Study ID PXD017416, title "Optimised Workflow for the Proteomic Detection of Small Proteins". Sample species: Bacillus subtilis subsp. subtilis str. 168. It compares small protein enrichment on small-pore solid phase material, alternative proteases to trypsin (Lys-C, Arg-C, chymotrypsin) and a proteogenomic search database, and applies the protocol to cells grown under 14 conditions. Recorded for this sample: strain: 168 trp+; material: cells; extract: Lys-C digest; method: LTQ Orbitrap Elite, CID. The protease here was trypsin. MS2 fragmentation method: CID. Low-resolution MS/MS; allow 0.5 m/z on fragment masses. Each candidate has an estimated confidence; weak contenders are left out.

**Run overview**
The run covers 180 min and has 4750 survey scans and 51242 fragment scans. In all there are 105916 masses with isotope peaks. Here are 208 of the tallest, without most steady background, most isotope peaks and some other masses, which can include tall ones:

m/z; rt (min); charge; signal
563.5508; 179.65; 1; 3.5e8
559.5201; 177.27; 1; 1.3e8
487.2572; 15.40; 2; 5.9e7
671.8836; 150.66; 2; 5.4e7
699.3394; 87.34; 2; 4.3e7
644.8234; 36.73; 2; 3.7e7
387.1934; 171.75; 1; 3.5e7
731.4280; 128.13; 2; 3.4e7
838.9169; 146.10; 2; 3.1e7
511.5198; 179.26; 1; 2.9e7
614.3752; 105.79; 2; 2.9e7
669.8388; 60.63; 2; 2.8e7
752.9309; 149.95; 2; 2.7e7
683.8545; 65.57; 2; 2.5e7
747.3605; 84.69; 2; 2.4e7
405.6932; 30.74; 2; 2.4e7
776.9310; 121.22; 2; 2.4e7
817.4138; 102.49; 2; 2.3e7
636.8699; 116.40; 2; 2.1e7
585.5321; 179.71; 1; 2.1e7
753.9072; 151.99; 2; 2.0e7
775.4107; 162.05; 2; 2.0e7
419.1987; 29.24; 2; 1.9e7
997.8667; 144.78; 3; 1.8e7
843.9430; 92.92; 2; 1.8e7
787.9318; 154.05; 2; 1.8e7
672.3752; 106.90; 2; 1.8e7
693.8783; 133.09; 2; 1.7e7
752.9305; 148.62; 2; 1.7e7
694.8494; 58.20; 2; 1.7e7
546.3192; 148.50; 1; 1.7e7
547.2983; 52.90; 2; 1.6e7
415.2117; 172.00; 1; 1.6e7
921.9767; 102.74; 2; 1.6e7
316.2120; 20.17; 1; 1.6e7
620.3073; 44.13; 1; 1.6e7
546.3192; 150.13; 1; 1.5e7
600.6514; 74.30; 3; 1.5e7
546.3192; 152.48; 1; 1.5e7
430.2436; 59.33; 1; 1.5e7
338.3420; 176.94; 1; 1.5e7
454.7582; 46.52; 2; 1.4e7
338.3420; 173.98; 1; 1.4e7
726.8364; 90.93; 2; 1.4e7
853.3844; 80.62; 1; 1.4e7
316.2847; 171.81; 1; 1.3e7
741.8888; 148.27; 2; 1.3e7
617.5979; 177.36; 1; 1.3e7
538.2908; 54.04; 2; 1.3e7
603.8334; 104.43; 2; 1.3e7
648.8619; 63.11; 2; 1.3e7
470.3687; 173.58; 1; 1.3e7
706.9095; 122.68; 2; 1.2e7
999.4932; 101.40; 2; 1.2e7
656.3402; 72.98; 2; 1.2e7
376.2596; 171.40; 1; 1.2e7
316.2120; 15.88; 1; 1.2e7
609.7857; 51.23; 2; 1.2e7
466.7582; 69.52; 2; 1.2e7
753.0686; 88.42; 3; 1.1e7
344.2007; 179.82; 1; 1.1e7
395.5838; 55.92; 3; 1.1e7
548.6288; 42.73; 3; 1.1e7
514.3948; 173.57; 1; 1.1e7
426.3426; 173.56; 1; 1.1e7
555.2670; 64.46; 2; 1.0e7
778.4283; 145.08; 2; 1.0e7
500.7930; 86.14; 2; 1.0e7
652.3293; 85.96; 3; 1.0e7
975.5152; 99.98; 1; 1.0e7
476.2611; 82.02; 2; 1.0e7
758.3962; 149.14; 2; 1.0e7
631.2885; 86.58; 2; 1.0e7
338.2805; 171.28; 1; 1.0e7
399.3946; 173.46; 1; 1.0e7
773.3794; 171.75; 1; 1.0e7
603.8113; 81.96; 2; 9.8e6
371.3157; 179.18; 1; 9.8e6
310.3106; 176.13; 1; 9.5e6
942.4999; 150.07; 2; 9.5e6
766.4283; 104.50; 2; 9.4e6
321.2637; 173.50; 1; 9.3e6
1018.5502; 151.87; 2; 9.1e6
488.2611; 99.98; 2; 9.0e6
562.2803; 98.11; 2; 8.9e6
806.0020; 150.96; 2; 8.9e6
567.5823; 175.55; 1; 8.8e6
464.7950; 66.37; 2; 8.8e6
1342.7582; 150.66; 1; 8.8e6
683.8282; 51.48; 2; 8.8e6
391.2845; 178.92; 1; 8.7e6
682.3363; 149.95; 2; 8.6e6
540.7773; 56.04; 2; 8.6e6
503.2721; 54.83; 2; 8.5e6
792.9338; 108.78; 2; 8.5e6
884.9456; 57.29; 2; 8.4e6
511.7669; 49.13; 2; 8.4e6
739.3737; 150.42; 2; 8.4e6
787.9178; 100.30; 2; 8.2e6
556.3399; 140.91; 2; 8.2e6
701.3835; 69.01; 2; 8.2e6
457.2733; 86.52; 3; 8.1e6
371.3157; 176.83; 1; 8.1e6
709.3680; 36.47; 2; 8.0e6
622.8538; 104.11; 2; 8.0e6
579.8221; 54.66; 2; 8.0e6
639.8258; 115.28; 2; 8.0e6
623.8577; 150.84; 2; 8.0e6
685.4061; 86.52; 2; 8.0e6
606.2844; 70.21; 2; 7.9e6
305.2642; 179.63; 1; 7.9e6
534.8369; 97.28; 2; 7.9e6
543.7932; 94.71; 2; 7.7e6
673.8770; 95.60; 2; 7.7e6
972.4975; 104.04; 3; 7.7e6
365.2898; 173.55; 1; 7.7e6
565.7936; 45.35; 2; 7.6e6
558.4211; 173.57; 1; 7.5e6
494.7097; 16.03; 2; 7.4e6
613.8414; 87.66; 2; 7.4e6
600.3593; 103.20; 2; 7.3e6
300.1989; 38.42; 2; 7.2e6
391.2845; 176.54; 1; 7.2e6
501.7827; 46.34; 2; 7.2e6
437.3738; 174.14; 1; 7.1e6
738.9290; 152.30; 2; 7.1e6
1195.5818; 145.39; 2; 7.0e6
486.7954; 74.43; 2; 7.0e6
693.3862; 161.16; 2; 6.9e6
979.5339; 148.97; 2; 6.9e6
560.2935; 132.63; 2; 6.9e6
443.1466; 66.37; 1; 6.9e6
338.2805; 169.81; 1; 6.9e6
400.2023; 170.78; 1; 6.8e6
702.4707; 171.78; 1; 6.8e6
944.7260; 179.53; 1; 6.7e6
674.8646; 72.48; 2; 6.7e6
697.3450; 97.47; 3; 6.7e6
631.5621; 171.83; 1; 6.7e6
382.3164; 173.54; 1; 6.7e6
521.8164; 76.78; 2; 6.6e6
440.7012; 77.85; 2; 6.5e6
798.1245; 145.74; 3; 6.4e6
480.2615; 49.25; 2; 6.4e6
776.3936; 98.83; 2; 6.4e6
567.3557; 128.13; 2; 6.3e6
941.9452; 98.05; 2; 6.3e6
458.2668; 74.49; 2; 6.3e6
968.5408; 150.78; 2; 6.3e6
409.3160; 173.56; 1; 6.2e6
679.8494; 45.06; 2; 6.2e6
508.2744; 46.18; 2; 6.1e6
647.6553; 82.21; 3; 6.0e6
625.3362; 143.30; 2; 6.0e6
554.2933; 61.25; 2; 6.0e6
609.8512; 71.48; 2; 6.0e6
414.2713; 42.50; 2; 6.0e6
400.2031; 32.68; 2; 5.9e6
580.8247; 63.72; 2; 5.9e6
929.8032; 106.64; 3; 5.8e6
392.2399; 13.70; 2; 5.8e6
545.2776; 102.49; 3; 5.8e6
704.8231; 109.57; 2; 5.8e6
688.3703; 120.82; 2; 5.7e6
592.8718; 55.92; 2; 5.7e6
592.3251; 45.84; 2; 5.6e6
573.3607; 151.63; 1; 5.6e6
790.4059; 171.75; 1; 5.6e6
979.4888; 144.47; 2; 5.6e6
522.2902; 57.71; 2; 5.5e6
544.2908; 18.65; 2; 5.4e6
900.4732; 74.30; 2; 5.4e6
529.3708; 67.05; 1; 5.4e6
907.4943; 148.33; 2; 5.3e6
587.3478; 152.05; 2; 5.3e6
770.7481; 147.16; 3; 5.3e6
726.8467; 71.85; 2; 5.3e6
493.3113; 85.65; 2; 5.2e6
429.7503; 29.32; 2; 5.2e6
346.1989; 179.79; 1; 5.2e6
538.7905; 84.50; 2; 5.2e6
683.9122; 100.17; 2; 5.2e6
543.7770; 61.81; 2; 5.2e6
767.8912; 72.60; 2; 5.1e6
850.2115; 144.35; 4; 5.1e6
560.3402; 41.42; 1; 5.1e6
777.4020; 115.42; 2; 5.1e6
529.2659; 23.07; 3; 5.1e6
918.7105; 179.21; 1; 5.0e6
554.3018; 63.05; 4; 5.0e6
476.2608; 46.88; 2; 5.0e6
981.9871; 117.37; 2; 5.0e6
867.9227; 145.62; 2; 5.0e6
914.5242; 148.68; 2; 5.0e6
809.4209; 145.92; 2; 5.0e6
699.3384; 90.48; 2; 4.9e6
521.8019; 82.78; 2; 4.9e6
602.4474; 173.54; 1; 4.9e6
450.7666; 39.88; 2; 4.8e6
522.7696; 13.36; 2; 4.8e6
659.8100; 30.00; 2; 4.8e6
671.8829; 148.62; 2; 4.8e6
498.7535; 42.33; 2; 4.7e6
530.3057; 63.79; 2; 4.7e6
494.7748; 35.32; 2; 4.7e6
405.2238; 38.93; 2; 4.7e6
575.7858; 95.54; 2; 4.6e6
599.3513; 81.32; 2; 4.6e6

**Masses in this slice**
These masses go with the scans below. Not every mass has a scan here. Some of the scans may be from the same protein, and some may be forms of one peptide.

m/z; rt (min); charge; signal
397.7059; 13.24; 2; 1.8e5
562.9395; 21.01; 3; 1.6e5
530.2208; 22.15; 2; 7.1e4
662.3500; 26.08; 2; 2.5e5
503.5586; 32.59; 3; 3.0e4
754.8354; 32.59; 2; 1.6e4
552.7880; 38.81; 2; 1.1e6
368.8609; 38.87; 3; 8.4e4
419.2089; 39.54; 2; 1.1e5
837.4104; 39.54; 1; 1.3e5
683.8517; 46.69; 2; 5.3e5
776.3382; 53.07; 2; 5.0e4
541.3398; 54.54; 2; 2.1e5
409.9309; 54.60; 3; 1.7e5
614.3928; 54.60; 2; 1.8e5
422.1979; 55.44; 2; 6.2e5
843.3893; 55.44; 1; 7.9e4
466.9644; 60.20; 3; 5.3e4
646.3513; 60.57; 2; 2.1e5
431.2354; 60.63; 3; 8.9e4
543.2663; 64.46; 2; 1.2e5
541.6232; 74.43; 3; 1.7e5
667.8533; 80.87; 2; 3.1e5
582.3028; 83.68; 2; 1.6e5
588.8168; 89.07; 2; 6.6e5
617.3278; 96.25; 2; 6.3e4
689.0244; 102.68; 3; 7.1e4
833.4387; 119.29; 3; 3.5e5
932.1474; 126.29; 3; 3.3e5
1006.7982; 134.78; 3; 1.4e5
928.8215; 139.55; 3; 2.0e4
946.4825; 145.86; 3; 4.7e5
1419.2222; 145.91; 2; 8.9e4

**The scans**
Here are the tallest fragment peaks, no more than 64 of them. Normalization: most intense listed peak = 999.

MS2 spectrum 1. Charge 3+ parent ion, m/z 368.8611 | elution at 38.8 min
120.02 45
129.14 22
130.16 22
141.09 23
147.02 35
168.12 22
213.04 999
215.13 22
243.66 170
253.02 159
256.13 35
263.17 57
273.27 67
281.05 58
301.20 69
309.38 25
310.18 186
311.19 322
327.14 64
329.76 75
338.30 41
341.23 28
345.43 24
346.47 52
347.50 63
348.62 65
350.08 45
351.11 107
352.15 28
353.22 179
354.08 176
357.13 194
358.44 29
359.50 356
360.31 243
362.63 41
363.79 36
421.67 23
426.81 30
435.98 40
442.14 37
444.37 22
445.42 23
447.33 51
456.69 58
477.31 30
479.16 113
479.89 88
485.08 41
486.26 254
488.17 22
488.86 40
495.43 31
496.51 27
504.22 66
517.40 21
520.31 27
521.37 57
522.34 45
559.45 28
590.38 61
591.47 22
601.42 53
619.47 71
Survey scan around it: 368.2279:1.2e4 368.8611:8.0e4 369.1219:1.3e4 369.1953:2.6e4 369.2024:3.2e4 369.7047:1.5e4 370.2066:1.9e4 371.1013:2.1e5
Top hit: REAFDPEIK - 0.98
Peak assignments:
120.02,imm. F
147.02,y1
243.66,y4(2+) or b4-H2O(2+)
253.02,b4(2+)
310.18,b5(2+)
357.13,b3
479.89,b8(2+)
486.26,y4
504.22,b4

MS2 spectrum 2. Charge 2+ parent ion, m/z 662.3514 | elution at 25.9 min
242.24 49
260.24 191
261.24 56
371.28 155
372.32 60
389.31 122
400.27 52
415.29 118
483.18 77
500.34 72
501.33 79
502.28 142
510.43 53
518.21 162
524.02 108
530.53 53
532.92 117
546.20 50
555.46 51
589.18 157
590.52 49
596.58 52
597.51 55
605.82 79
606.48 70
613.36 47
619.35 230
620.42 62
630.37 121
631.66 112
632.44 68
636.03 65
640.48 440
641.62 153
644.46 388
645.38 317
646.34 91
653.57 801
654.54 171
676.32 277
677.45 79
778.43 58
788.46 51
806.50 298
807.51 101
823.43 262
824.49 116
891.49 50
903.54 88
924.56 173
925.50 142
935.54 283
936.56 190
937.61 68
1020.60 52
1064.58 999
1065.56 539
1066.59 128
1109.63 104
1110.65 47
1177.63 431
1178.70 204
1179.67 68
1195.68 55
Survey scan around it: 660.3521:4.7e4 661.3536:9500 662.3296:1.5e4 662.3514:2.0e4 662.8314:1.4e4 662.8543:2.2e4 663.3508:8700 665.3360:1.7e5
Top hit: TYRANTVEELK - 0.98
Peak assignments:
242.24,y2-H2O
260.24,y2
371.28,y3-H2O
389.31,y3
500.34,y4-H2O
501.33,y4-NH3
518.21,y4
530.53,y9(2+)
532.92,b9(2+)
606.48,b5
653.57,precursor-H2O(2+)
778.43,a7
788.46,b7-H2O
806.50,b7
807.51,b7 M+1
903.54,y8
935.54,b8
936.56,b8 M+1
1064.58,b9
1065.56,b9 M+1
1177.63,b10
1178.70,b10 M+1

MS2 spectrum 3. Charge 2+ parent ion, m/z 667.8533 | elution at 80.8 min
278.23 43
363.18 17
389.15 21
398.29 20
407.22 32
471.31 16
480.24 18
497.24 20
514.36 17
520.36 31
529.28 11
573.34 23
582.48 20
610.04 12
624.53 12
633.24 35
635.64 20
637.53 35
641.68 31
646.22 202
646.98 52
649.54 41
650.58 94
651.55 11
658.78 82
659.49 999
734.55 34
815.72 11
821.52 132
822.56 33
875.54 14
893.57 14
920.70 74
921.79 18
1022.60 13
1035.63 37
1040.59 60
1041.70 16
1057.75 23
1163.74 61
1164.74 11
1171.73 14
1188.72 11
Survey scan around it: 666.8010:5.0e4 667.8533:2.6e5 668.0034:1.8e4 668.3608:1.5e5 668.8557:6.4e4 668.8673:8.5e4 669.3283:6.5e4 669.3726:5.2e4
Top hit: [Carbamyl]-KQDVSTLIEMK - 0.90
Peak assignments:
278.23,y2
389.15,y3-H2O
398.29,b3-NH3
407.22,y3
497.24,b4-NH3
520.36,y4
582.48,y10(2+)
658.78,precursor-H2O(2+)
734.55,y6
821.52,y7
822.56,y7 M+1
920.70,y8
921.79,y8 M+1
1035.63,y9
1040.59,b9-NH3
1041.70,b9-NH3 M+1
1057.75,b9
1163.74,y10
1164.74,y10 M+1

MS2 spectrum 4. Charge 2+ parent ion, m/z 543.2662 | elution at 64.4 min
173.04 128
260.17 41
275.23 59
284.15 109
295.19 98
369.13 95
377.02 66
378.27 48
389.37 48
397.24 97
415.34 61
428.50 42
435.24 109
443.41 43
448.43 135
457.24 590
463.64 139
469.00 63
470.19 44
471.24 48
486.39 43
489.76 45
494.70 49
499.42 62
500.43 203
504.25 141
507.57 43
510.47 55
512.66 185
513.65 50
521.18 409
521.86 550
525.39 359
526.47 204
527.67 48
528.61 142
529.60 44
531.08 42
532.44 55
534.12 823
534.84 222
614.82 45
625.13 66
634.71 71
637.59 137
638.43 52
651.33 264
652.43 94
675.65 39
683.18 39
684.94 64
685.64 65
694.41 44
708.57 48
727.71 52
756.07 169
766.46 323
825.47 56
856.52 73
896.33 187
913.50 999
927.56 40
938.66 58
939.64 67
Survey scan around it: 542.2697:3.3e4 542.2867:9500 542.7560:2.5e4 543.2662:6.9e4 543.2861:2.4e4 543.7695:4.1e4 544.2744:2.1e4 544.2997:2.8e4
Top hit: TAFDFDK[Carbamyl]AK - 0.80; alternatively TAFDFDKAK[Carbamyl] - 0.05
Peak assignments for the first candidate:
173.04,b2
389.37,y3
435.24,b4
448.43,y7-H2O(2+)
457.24,y7(2+)
504.25,y4
534.12,precursor-H2O(2+)
651.33,y5
652.43,y5 M+1
766.46,y6
913.50,y7

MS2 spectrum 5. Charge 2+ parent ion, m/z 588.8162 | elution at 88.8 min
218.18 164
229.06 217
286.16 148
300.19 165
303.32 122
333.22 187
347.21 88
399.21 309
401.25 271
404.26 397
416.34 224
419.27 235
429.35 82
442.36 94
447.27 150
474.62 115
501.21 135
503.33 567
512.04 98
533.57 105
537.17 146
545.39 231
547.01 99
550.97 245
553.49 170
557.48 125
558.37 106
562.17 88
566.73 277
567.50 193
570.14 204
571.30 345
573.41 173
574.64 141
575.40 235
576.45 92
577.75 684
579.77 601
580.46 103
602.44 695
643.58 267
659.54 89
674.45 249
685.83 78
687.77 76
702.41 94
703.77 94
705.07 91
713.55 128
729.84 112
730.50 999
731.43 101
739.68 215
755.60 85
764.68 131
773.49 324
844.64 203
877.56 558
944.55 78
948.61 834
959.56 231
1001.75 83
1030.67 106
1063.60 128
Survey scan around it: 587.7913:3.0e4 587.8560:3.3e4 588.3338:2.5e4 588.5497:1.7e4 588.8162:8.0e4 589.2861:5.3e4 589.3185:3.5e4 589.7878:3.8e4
Top hit: LDAFQVVADAK - 0.99
Peak assignments:
218.18,y2
229.06,b2
300.19,b3
333.22,y3
404.26,y4
419.27,a4
429.35,b4-H2O
447.27,b4
503.33,y5
575.40,b5
576.45,b5 M+1
579.77,precursor-H2O(2+)
602.44,y6
674.45,b6
730.50,y7
731.43,y7 M+1
773.49,b7
844.64,b8
877.56,y8
948.61,y9
959.56,b9
1030.67,b10
1063.60,y10

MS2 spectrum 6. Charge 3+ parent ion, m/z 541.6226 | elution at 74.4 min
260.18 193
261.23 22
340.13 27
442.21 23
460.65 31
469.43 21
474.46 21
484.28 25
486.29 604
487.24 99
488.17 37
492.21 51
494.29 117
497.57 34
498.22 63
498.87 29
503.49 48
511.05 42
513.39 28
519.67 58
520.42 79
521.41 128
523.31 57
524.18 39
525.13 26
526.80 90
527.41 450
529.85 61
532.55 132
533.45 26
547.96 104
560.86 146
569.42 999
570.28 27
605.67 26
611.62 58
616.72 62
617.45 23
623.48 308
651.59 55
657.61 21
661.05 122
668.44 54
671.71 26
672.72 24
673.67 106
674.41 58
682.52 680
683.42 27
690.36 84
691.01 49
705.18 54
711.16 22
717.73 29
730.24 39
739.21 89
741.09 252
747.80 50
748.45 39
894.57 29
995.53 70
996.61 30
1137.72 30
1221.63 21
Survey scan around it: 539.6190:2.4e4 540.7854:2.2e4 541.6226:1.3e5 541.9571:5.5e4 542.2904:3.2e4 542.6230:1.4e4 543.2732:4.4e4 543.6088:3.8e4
Relative to scan 1, this peptide measures about 518.28 Da heavier. Recurring here: scan 1's y4. Moved by the same mass, divided by the ion's charge: that scan's b5(2+) to 569.42 (b9(2+) here), b8(2+) to 739.21 (b12(2+) here).
Top hit: [Carbamyl]-VTFKREAFDPEIK - 0.85
Peak assignments:
260.18,y2
486.29,y4
487.24,y4 M+1
494.29,y12(3+)
569.42,b9(2+)
682.52,b11(2+)
690.36,y11(2+)
739.21,b12(2+)
741.09,y12(2+)
748.45,y6
1137.72,b9

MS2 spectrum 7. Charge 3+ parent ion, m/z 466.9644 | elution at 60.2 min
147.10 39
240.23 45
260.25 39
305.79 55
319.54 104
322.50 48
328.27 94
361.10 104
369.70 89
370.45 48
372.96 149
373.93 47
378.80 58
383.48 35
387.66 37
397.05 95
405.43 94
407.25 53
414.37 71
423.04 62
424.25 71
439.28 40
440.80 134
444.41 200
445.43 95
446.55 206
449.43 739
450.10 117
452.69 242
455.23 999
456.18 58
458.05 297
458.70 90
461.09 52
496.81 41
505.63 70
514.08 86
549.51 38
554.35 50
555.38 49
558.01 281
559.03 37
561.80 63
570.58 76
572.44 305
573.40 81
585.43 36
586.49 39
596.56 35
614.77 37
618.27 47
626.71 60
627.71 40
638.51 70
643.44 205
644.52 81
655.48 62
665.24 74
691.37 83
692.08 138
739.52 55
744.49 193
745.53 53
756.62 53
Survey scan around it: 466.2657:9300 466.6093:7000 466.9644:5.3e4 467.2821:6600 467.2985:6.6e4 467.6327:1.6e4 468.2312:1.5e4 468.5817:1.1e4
Top hit: [Carbamyl]-KIRLTTAQALIK - 0.75; alternatively K[Carbamyl]IRLTTAQALIK - 0.15
Peak assignments for the first candidate:
147.10,y1
260.25,y2
319.54,b8(3+) or b5-H2O(2+)
328.27,b5(2+)
372.96,y7(2+)
378.80,b6(2+)
405.43,b7-H2O(2+)
444.41,y4
514.08,b9(2+)
558.01,y10(2+)
572.44,y5
573.40,y5 M+1
643.44,y6
644.52,y6 M+1
655.48,b5
744.49,y7
745.53,y7 M+1
756.62,b6

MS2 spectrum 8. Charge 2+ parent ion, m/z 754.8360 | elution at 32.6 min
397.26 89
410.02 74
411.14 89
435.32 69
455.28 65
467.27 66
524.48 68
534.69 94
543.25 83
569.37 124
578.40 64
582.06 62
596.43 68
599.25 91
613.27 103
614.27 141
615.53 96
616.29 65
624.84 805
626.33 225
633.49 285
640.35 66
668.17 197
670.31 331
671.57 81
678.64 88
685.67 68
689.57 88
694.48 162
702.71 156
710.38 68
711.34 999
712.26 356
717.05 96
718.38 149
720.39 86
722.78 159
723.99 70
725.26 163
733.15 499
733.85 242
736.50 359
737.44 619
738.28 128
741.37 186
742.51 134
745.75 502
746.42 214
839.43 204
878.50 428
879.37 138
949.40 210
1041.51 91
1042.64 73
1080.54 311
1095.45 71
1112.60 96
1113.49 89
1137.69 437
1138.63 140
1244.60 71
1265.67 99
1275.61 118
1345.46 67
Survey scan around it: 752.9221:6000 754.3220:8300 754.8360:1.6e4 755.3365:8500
Top hit: NEQGMAHAAMAYSK - 0.99
Peak assignments:
397.26,y3
411.14,b4-H2O
543.25,b5-NH3
569.37,y11(2+)
599.25,y5
613.27,b6-H2O
614.27,b6-NH3
633.49,y12(2+)
670.31,y6
741.37,y7
745.75,precursor-H2O(2+)
839.43,b8
878.50,y8
879.37,y8 M+1
949.40,y9
1041.51,b10
1042.64,b10 M+1
1080.54,y10
1095.45,b11-NH3
1112.60,b11
1137.69,y11
1138.63,y11 M+1
1265.67,y12
1275.61,b12
1345.46,b13-NH3

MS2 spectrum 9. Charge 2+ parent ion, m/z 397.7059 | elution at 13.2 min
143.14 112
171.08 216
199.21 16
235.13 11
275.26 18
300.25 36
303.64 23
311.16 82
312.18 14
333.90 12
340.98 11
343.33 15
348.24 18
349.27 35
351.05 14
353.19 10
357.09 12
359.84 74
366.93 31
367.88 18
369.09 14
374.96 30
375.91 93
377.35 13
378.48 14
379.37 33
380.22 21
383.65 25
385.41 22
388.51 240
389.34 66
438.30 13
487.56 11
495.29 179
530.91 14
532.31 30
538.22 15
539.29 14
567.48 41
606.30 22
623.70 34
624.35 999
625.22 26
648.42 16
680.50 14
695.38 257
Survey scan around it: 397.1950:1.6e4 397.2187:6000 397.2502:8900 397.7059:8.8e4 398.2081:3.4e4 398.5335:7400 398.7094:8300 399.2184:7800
Top hit: VAEGYGAK - 0.99
Peak assignments:
143.14,a2
171.08,b2
300.25,b3
303.64,y6-H2O(2+)
388.51,precursor-H2O(2+)
495.29,y5
606.30,y6-H2O
624.35,y6
625.22,y6 M+1
695.38,y7

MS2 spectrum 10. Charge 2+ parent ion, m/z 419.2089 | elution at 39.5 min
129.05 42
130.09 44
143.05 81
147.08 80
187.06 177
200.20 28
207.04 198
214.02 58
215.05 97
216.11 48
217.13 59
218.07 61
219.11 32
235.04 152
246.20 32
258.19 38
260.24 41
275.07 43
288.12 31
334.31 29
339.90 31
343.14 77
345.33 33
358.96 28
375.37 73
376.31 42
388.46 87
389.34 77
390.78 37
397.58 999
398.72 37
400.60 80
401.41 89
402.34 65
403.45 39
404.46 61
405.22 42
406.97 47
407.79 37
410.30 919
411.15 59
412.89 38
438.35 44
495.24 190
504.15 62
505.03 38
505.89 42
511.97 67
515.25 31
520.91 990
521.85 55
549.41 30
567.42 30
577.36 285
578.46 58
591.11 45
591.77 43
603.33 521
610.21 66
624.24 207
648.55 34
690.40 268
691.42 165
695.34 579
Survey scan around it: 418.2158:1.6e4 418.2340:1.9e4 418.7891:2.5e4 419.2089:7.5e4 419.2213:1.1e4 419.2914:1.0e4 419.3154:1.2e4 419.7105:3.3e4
Against scan 9, the neutral mass is about 43.01 Da heavier. Shared peaks include scan 9's y5, y6 and y7. Moved by the same mass: scan 9's b2 to 214.02, b3 to 343.14.
Top hit: [Carbamyl]-VAEGYGAK - 0.90
Peak assignments:
129.05,y1-H2O
130.09,y1-NH3
143.05,b1
147.08,y1
214.02,b2
218.07,y2
275.07,y3
343.14,b3
410.30,precursor-H2O(2+)
495.24,y5
624.24,y6
695.34,y7

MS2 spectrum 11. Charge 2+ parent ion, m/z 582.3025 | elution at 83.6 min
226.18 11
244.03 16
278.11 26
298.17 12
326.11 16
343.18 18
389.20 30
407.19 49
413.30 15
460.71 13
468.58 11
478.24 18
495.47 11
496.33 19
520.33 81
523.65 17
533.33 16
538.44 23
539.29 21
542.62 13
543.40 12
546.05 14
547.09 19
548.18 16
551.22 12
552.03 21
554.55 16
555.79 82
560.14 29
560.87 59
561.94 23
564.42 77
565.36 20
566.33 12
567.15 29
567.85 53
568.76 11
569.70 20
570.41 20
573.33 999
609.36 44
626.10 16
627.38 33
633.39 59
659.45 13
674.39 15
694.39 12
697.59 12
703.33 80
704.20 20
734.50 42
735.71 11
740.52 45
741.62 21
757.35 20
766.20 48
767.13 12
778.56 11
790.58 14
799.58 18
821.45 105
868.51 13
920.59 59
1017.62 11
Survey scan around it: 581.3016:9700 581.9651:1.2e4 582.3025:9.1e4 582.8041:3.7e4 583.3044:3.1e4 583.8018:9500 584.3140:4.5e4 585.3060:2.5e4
Relative to scan 3, this peptide measures about 171.10 Da lighter. Shared peaks include that scan's y2, y3, y4, y6, y7 and y8.
Top hit: QDVSTLIEMK - 0.99
Peak assignments:
278.11,y2
389.20,y3-H2O
407.19,y3
520.33,y4
573.33,precursor-H2O(2+)
627.38,b6-NH3
633.39,y5
734.50,y6
740.52,b7-NH3
741.62,b7-NH3 M+1
821.45,y7
920.59,y8

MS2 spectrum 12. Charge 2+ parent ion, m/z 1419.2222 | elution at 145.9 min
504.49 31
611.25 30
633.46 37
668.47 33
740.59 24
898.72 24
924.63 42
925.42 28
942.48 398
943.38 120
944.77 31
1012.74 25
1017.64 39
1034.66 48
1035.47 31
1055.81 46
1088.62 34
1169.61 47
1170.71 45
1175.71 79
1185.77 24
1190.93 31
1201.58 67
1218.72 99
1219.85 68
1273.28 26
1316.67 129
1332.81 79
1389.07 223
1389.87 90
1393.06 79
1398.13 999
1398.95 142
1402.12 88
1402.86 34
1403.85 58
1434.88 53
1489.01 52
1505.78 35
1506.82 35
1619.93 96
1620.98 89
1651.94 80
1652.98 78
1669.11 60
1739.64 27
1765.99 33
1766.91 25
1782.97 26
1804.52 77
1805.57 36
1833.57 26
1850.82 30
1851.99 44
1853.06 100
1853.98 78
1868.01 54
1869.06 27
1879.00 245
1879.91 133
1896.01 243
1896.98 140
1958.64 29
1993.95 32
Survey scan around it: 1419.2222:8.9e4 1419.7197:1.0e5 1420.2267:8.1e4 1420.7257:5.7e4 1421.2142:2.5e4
Top hit: [Carbamyl]-YSGARDELVAISEAYNIPLVETQAGK - 0.35
Peak assignments:
504.49,y5
633.46,y6
924.63,y9-H2O
942.48,y9
943.38,y9 M+1
1017.64,b9-NH3
1034.66,b9
1035.47,b9 M+1
1055.81,y10
1088.62,b10-NH3
1169.61,y11
1201.58,b11-NH3
1218.72,b11
1219.85,b11 M+1
1316.67,y25(2+)
1332.81,y12
1403.85,y13
1434.88,b13
1505.78,b14
1506.82,b14 M+1
1619.93,y15
1620.98,y15 M+1
1651.94,b15-NH3
1652.98,b15-NH3 M+1
1765.99,b16-NH3
1766.91,b16-NH3 M+1
1782.97,b16
1868.01,a17
1879.00,b17-NH3
1879.91,b17-NH3 M+1
1896.01,b17
1896.98,b17 M+1

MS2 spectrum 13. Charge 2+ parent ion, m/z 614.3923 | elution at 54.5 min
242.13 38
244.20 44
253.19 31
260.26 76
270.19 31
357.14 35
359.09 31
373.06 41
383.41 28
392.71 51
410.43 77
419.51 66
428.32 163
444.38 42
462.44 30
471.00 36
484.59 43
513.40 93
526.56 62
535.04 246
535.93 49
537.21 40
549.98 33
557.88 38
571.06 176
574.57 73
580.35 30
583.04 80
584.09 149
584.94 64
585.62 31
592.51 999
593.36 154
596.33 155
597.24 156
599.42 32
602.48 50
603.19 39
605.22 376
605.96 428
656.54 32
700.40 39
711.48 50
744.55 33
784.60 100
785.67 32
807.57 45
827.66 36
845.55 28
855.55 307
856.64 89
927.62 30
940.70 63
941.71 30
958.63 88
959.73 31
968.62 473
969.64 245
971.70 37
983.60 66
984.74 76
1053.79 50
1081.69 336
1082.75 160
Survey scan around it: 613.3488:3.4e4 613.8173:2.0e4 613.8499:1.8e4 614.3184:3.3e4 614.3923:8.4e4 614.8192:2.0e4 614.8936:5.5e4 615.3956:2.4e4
Top hit: IRLTTAQALIK - 0.99
Peak assignments:
253.19,b2-NH3
260.26,y2
270.19,b2
383.41,b3
428.32,b8(2+)
444.38,y4
557.88,y10(2+)
605.22,precursor-H2O(2+)
656.54,b6
744.55,y7
784.60,b7
785.67,b7 M+1
845.55,y8
855.55,b8
856.64,b8 M+1
958.63,y9
959.73,y9 M+1
968.62,b9
969.64,b9 M+1
1081.69,b10
1082.75,b10 M+1

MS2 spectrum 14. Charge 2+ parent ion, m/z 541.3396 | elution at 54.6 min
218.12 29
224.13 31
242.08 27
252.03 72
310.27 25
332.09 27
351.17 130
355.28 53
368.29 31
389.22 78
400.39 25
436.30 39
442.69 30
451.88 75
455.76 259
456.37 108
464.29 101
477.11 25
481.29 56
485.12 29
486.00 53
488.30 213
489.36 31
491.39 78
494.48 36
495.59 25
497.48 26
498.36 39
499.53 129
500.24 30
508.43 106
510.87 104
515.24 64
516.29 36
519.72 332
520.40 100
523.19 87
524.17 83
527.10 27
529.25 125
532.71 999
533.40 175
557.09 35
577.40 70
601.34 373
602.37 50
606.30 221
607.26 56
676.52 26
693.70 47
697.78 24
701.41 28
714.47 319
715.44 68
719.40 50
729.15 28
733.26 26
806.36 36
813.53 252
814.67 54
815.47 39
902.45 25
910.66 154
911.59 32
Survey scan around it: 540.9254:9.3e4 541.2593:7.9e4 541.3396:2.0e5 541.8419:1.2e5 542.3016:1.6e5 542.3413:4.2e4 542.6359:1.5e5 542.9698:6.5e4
Top hit: [Carbamyl]-KPVILVGGGAK - 0.75; alternatively K[Carbamyl]PVILVGGGAK - 0.15
Peak assignments for the first candidate:
218.12,y2
351.17,b3-NH3
368.29,b3
389.22,y5
455.76,y10(2+)
464.29,b4-NH3
481.29,b4
488.30,y6
489.36,y6 M+1
532.71,precursor-H2O(2+)
577.40,b5-NH3
601.34,y7
602.37,y7 M+1
676.52,b6-NH3
714.47,y8
715.44,y8 M+1
813.53,y9
814.67,y9 M+1
910.66,y10
911.59,y10 M+1

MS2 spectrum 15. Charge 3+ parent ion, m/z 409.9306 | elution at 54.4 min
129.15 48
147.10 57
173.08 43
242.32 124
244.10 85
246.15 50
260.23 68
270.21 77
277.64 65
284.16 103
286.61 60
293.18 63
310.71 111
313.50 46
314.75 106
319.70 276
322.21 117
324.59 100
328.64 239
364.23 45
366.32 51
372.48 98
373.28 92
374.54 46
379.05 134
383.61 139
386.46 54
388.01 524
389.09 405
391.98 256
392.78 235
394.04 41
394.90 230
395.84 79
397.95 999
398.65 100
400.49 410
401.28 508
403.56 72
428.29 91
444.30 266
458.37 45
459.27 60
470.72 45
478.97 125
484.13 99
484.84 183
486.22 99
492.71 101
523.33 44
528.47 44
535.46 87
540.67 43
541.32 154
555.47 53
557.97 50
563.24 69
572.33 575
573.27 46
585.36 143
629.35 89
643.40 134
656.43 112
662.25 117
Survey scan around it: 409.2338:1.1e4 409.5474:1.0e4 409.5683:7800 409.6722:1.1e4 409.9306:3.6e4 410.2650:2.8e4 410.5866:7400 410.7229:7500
Same neutral mass as scan 13, at another charge and at about the same time. Shared peaks include scan 13's b2, b6, b8(2+), y2, y4 and y10(2+).
Top hit: IRLTTAQALIK - 0.99
Peak assignments:
147.10,y1
260.23,y2
270.21,b2
284.16,b5-H2O(2+)
286.61,y5(2+)
293.18,b5(2+)
319.70,b6-H2O(2+)
322.21,y6(2+)
328.64,b6(2+)
373.28,y3
428.29,b8(2+)
444.30,y4
484.84,b9(2+)
541.32,b10(2+)
557.97,y10(2+)
572.33,y5
573.27,y5 M+1
585.36,b5
643.40,y6
656.43,b6

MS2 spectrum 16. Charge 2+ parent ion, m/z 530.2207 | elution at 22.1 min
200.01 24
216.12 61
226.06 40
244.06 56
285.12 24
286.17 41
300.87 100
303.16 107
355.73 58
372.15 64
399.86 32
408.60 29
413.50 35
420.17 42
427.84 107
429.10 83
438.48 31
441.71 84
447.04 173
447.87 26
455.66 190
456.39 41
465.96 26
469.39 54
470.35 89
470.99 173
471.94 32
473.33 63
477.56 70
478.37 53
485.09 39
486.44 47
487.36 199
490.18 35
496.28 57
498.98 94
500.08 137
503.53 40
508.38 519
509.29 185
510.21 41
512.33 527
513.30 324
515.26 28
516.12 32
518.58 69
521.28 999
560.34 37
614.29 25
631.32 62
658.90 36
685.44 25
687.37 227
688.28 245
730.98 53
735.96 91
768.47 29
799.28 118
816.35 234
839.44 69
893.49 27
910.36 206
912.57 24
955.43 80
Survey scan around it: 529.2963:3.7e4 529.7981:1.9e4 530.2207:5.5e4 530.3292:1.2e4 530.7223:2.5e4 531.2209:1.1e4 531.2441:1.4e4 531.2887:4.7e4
Against scan 8, the neutral mass is about 449.23 Da lighter. The peaks in common include that scan's b8. Shifted by that mass, divided by the ion's charge: that scan's y9 to 500.08 (y5 here), y11 to 688.28 (y7 here), y12 to 816.35 (y8 here), y12(2+) to 408.60 (y8(2+) here).
Top hit: NEQGMAHAAM - 0.99
Peak assignments:
216.12,a2
226.06,b2-H2O
244.06,b2
372.15,b3
408.60,y8(2+)
429.10,y4 or b4
455.66,b9(2+)
500.08,y5
521.28,precursor-H2O(2+)
688.28,y7
799.28,y8-NH3
816.35,y8
839.44,b8
910.36,b9

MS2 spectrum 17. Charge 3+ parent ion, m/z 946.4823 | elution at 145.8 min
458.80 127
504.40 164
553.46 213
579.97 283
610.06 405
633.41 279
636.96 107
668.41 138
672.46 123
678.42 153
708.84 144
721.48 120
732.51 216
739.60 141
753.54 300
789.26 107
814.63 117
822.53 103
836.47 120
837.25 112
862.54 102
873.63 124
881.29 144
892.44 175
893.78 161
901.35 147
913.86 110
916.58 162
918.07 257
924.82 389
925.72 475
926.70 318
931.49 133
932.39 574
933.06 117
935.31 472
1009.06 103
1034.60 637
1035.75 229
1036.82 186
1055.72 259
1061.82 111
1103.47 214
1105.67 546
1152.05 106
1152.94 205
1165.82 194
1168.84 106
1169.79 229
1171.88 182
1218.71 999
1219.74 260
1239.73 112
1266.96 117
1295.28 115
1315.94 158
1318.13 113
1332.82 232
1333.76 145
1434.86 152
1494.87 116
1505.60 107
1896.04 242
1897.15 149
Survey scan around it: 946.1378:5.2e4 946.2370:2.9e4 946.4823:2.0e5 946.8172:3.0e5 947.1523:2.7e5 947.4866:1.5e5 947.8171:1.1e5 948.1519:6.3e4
Top hit: [Carbamyl]-YSGARDELVAISEAYNIPLVETQAGK - 0.80
Peak assignments:
504.40,y5
553.46,b10(2+)
610.06,b11(2+)
633.41,y6
732.51,y7
753.54,b14(2+)
822.53,b7
893.78,y17-H2O(2+)
1034.60,b9
1035.75,b9 M+1
1055.72,y10
1103.47,b20(2+)
1105.67,b10
1169.79,y11
1218.71,b11
1219.74,b11 M+1
1318.13,b24(2+)
1332.82,y12
1333.76,y12 M+1
1434.86,b13
1896.04,b17
1897.15,b17 M+1

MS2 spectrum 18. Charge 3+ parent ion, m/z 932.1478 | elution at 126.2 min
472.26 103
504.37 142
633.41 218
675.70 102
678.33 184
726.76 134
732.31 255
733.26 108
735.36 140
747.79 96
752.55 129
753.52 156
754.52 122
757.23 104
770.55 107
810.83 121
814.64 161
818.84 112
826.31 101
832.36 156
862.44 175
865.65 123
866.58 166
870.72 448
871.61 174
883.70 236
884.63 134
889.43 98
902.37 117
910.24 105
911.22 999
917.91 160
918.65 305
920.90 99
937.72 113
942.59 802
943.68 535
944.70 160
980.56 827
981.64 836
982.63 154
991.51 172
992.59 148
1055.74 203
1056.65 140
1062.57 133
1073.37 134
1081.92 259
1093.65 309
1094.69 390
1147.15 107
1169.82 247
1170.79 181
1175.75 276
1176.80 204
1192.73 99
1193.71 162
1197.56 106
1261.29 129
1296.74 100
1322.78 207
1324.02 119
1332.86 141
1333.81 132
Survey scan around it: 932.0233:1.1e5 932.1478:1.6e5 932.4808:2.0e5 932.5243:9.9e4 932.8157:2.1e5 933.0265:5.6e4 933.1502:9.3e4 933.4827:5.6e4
Top hit: YSGARDELVAISEAYNIPLVETQAGK - 0.90
Peak assignments:
504.37,y5
633.41,y6
732.31,y7 or b14(2+)
810.83,y15(2+)
870.72,b16(2+)
942.59,y9
943.68,y9 M+1
991.51,b9
1055.74,y10
1056.65,y10 M+1
1062.57,b10
1073.37,y20(2+)
1081.92,b20(2+)
1169.82,y11
1170.79,y11 M+1
1175.75,b11
1176.80,b11 M+1
1332.86,y12
1333.81,y12 M+1

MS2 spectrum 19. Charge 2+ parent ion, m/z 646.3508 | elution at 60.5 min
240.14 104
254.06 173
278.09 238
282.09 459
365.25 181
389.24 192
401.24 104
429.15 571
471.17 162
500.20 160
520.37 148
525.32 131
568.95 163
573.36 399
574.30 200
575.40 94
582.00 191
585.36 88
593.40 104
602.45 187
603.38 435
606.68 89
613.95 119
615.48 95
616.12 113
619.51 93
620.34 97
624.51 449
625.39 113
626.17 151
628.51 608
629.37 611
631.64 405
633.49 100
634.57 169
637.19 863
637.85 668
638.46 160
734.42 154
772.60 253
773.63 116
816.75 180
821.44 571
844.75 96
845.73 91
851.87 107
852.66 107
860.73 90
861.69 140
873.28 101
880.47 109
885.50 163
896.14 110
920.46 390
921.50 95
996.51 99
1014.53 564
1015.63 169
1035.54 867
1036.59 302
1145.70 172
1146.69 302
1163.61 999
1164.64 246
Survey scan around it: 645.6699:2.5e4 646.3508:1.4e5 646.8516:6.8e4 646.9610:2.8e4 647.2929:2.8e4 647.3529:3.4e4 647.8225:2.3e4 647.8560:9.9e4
Compared with scan 3, the neutral mass is about 43.00 Da lighter. Shared peaks include that scan's y2, y4, y6, y7, y8, y9 and y10. Shifted by that mass: scan 3's b9 to 1014.53.
Top hit: KQDVSTLIEMK - 0.99
Peak assignments:
240.14,b2-NH3
278.09,y2
471.17,b4
520.37,y4
573.36,b10(2+) or y10-H2O(2+)
633.49,y5
637.19,precursor-H2O(2+)
734.42,y6
821.44,y7
885.50,b8
920.46,y8
921.50,y8 M+1
996.51,b9-H2O
1014.53,b9
1015.63,b9 M+1
1035.54,y9
1036.59,y9 M+1
1163.61,y10
1164.64,y10 M+1

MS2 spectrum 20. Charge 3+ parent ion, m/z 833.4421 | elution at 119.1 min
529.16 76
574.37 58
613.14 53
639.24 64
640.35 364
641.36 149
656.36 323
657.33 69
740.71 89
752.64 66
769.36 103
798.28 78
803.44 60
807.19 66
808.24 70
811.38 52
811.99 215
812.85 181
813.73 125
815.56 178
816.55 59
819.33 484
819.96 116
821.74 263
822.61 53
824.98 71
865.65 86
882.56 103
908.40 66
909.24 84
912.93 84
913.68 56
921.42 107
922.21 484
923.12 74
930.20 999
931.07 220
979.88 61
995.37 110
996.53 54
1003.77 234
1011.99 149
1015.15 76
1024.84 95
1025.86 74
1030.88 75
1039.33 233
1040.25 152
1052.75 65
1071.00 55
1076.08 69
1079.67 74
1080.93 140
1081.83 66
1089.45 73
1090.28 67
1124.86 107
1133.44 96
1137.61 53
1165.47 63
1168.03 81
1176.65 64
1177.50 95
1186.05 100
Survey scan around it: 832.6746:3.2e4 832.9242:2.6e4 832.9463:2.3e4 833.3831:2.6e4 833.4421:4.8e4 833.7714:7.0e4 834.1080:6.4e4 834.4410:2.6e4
Top hit: [Carbamyl]-AARQADLIIGIGTRYTDFATSSK - 0.60
Peak assignments:
640.35,y6
641.36,y6 M+1
656.36,b6
657.33,b6 M+1
740.71,b14(2+)
769.36,b7
865.65,y16(2+)
882.56,b8
922.21,y17(2+)
930.20,b17(2+)
1003.77,b18(2+)
1015.15,y19(2+)
1039.33,b19(2+)
1052.75,b10
1133.44,b21(2+)
1176.65,b22(2+)

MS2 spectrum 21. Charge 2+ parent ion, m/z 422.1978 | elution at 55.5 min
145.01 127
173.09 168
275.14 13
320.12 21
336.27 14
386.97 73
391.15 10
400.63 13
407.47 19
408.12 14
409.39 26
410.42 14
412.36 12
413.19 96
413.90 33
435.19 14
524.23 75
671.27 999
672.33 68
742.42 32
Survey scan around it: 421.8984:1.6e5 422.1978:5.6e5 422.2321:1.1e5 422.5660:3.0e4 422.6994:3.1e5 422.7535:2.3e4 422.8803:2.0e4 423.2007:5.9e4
Top hit: TAFDFDK - 0.99
Peak assignments:
145.01,a2
173.09,b2
320.12,b3
409.39,y3
413.19,precursor-H2O(2+)
413.90,precursor-NH3(2+)
435.19,b4
524.23,y4
671.27,y5
672.33,y5 M+1
742.42,y6

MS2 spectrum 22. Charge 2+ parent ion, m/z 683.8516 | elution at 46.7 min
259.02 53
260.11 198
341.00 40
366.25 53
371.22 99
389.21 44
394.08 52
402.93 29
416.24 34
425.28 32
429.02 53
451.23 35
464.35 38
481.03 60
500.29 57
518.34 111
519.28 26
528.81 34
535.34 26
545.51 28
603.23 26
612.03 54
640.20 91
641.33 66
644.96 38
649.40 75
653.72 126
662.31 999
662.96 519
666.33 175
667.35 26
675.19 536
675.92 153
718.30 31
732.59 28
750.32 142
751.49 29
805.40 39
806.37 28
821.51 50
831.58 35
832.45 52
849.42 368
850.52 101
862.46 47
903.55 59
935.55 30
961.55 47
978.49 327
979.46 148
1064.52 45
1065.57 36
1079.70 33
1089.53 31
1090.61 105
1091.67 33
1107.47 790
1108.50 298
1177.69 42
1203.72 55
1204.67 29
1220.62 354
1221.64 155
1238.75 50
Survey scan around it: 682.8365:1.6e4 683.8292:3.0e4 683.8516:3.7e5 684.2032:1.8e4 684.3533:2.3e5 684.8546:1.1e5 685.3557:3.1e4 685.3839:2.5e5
Compared with scan 2, the neutral mass is about 43.00 Da heavier. Shared peaks include scan 2's y2, y3, y4 and y8. Shifted by that mass: that scan's b5 to 649.40, b7 to 849.42, b8 to 978.49, b9 to 1107.47, b10 to 1220.62.
Top hit: [Carbamyl]-TYRANTVEELK - 0.90
Peak assignments:
260.11,y2
371.22,y3-H2O
389.21,y3
464.35,b3
500.29,y4-H2O
518.34,y4
519.28,y4 M+1
535.34,b4
612.03,y10(2+)
649.40,b5
675.19,precursor-H2O(2+)
750.32,b6
751.49,b6 M+1
831.58,b7-H2O
849.42,b7
850.52,b7 M+1
903.55,y8
961.55,b8-NH3
978.49,b8
979.46,b8 M+1
1089.53,b9-H2O
1090.61,b9-NH3
1091.67,b9-NH3 M+1
1107.47,b9
1108.50,b9 M+1
1220.62,b10
1221.64,b10 M+1

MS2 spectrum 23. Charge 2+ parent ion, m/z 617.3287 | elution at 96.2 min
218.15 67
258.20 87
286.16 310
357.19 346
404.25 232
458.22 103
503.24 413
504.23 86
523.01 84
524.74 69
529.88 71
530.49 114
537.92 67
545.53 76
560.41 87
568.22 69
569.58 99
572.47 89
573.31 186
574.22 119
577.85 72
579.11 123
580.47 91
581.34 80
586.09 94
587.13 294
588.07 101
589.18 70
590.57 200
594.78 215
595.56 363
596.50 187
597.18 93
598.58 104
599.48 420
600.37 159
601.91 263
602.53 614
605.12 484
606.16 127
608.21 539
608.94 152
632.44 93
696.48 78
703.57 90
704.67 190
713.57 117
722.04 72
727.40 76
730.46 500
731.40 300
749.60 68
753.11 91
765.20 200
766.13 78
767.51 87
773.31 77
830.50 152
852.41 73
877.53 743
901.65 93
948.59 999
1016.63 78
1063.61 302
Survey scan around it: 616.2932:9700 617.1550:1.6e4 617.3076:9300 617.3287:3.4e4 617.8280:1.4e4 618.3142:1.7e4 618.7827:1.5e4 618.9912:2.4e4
Relative to scan 5, the neutral mass is about 57.03 Da heavier. The peaks in common include scan 5's y2, y4, y5, y6, y7, y8, y9 and y10. Shifted by that mass: scan 5's b2 to 286.16, b3 to 357.19, b5 to 632.44, b7 to 830.50, b8 to 901.65.
Top hit: [Carbamidomethyl]-LDAFQVVADAK - 0.65
Peak assignments:
218.15,y2
258.20,a2
286.16,b2
357.19,b3
404.25,y4
503.24,y5
602.53,y6
608.21,precursor-H2O(2+)
632.44,b5
730.46,y7
830.50,b7
877.53,y8
901.65,b8
948.59,y9
1016.63,b9
1063.61,y10

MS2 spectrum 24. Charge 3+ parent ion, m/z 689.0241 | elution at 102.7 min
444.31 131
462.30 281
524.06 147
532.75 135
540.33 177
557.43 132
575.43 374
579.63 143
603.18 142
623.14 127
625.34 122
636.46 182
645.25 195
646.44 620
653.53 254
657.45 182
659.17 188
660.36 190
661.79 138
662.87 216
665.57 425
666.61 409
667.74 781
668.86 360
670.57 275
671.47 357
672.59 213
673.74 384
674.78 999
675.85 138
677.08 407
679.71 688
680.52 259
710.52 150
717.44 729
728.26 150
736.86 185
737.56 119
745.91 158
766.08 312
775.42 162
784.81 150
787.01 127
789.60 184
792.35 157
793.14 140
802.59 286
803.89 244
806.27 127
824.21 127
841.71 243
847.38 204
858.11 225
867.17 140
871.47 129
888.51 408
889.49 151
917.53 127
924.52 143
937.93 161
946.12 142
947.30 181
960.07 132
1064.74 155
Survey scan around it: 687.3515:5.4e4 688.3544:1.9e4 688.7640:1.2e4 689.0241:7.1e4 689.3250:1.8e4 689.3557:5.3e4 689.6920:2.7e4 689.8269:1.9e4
Top hit: TYRANTVEELK[Carbamyl]AALEDAK - 0.90
Peak assignments:
462.30,y4
532.75,b9(2+)
575.43,y5
646.44,y6
674.78,b11(2+)
679.71,y12(2+)
710.52,b12(2+)
717.44,y7
745.91,b13(2+)
802.59,b14(2+)
867.17,b15(2+)
888.51,y8
889.49,y8 M+1
917.53,b8-H2O
924.52,b16(2+)
960.07,b17(2+)

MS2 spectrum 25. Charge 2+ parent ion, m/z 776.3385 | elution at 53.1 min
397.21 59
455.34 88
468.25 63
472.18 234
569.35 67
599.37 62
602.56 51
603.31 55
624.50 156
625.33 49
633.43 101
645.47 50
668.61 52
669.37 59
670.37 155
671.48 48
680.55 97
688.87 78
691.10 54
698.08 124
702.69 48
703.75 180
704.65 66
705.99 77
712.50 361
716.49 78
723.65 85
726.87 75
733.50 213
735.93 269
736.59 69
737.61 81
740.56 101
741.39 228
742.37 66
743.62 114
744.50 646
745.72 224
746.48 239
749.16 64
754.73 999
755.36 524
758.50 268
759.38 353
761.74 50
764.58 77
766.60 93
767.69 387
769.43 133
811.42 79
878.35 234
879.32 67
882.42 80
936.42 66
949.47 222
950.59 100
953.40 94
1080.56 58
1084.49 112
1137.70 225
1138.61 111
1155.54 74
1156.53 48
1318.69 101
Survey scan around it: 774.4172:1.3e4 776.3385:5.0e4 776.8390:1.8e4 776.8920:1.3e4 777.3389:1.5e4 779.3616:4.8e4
Against scan 8, this peptide measures about 43.00 Da heavier. Shared peaks include that scan's y5, y6, y7, y8, y9, y10 and y12(2+). Shifted by that mass: that scan's b8 to 882.42, b10 to 1084.49, b11 to 1155.54, b12 to 1318.69.
Top hit: [Carbamyl]-NEQGMAHAAMAYSK - 0.80
Peak assignments:
468.25,y4
472.18,b4
599.37,y5
603.31,b5
624.50,y12-H2O(2+)
633.43,y12(2+)
670.37,y6
671.48,y6 M+1
688.87,y13-H2O(2+)
698.08,y13(2+)
741.39,y7
742.37,y7 M+1
767.69,precursor-H2O(2+)
811.42,b7
878.35,y8
879.32,y8 M+1
882.42,b8
936.42,b9-NH3
949.47,y9
950.59,y9 M+1
953.40,b9
1080.56,y10
1084.49,b10
1155.54,b11
1156.53,b11 M+1
1318.69,b12

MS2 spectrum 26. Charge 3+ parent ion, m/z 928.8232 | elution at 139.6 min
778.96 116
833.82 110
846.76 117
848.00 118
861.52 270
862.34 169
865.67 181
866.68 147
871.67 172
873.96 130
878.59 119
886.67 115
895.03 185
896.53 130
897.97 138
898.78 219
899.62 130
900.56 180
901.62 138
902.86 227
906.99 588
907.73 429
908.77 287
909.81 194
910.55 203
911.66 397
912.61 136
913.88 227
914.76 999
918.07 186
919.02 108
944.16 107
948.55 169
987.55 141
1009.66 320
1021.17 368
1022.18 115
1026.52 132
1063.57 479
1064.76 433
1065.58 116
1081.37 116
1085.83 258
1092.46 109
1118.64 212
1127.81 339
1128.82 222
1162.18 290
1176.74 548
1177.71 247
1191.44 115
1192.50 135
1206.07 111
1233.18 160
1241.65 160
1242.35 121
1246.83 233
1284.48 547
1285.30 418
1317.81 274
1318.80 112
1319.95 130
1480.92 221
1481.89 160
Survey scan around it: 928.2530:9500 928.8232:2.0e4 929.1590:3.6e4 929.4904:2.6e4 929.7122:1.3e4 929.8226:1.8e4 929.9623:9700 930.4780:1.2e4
Top hit: [Carbamyl]-FLNINVSRMQAYKLDAFQVVADAK - 0.75
Peak assignments:
861.52,b14(2+)
948.55,y9
987.55,b8
1021.17,y18(2+)
1063.57,y10
1092.46,b18(2+)
1118.64,b9
1127.81,y20(2+)
1176.74,y11
1177.71,y11 M+1
1191.44,b20(2+)
1246.83,b10
1284.48,b22(2+)
1317.81,b11
1318.80,b11 M+1
1319.95,b23(2+)
1480.92,b12
1481.89,b12 M+1

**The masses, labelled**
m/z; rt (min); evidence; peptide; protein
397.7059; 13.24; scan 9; VAEGYGAK; iolD
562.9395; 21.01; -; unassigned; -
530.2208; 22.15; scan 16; NEQGMAHAAM; iolD
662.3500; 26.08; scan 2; TYRANTVEELK; iolD
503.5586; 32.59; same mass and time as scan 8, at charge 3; NEQGMAHAAMAYSK; iolD
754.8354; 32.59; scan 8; NEQGMAHAAMAYSK; iolD
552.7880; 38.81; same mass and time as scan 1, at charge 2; REAFDPEIK; iolD
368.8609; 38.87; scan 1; REAFDPEIK; iolD
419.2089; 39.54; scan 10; [Carbamyl]-VAEGYGAK; iolD
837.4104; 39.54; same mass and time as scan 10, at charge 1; [Carbamyl]-VAEGYGAK; iolD
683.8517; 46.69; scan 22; [Carbamyl]-TYRANTVEELK; iolD
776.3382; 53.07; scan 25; [Carbamyl]-NEQGMAHAAMAYSK (uncertain); iolD, if the peptide is right
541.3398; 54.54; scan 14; [Carbamyl]-KPVILVGGGAK (site uncertain); iolD
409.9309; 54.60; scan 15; IRLTTAQALIK; iolD
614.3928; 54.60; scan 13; IRLTTAQALIK; iolD
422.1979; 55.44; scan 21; TAFDFDK; iolD
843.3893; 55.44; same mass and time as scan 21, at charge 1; TAFDFDK; iolD
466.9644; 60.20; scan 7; [Carbamyl]-KIRLTTAQALIK (site uncertain); iolD
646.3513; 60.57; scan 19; KQDVSTLIEMK; iolD
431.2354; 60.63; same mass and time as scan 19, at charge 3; KQDVSTLIEMK; iolD
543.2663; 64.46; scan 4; TAFDFDK[Carbamyl]AK (site uncertain); iolD
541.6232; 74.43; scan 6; [Carbamyl]-VTFKREAFDPEIK; iolD
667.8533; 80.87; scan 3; [Carbamyl]-KQDVSTLIEMK; iolD
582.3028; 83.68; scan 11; QDVSTLIEMK; iolD
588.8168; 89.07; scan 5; LDAFQVVADAK; iolD
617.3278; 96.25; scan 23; [Carbamidomethyl]-LDAFQVVADAK (uncertain); iolD, if the peptide is right
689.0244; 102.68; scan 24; TYRANTVEELK[Carbamyl]AALEDAK; iolD
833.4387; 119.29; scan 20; [Carbamyl]-AARQADLIIGIGTRYTDFATSSK (uncertain); iolD, if the peptide is right
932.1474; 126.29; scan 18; YSGARDELVAISEAYNIPLVETQAGK; iolD
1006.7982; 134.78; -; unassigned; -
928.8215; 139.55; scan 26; [Carbamyl]-FLNINVSRMQAYKLDAFQVVADAK (uncertain); iolD, if the peptide is right
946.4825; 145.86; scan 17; [Carbamyl]-YSGARDELVAISEAYNIPLVETQAGK (uncertain); iolD, if the peptide is right
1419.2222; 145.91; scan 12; [Carbamyl]-YSGARDELVAISEAYNIPLVETQAGK (only a guess); iolD, if the peptide is right

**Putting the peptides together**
- Scans 1, 2, 3, 4, 5, 6, 7, 8, 9, 10, 11, 13, 14, 15, 16, 18, 19, 21, 22 and 24: 16 peptides of 3D-(3,5/4)-trihydroxycyclohexane-1,2-dione hydrolase (iolD, P42415). These scans cover residues 4-15, 65-78, 232-268, 316-324, 338-348, 386-398 and 557-593 of its 637 residues. Scans 12, 17, 20, 23, 25 and 26 may belong here too.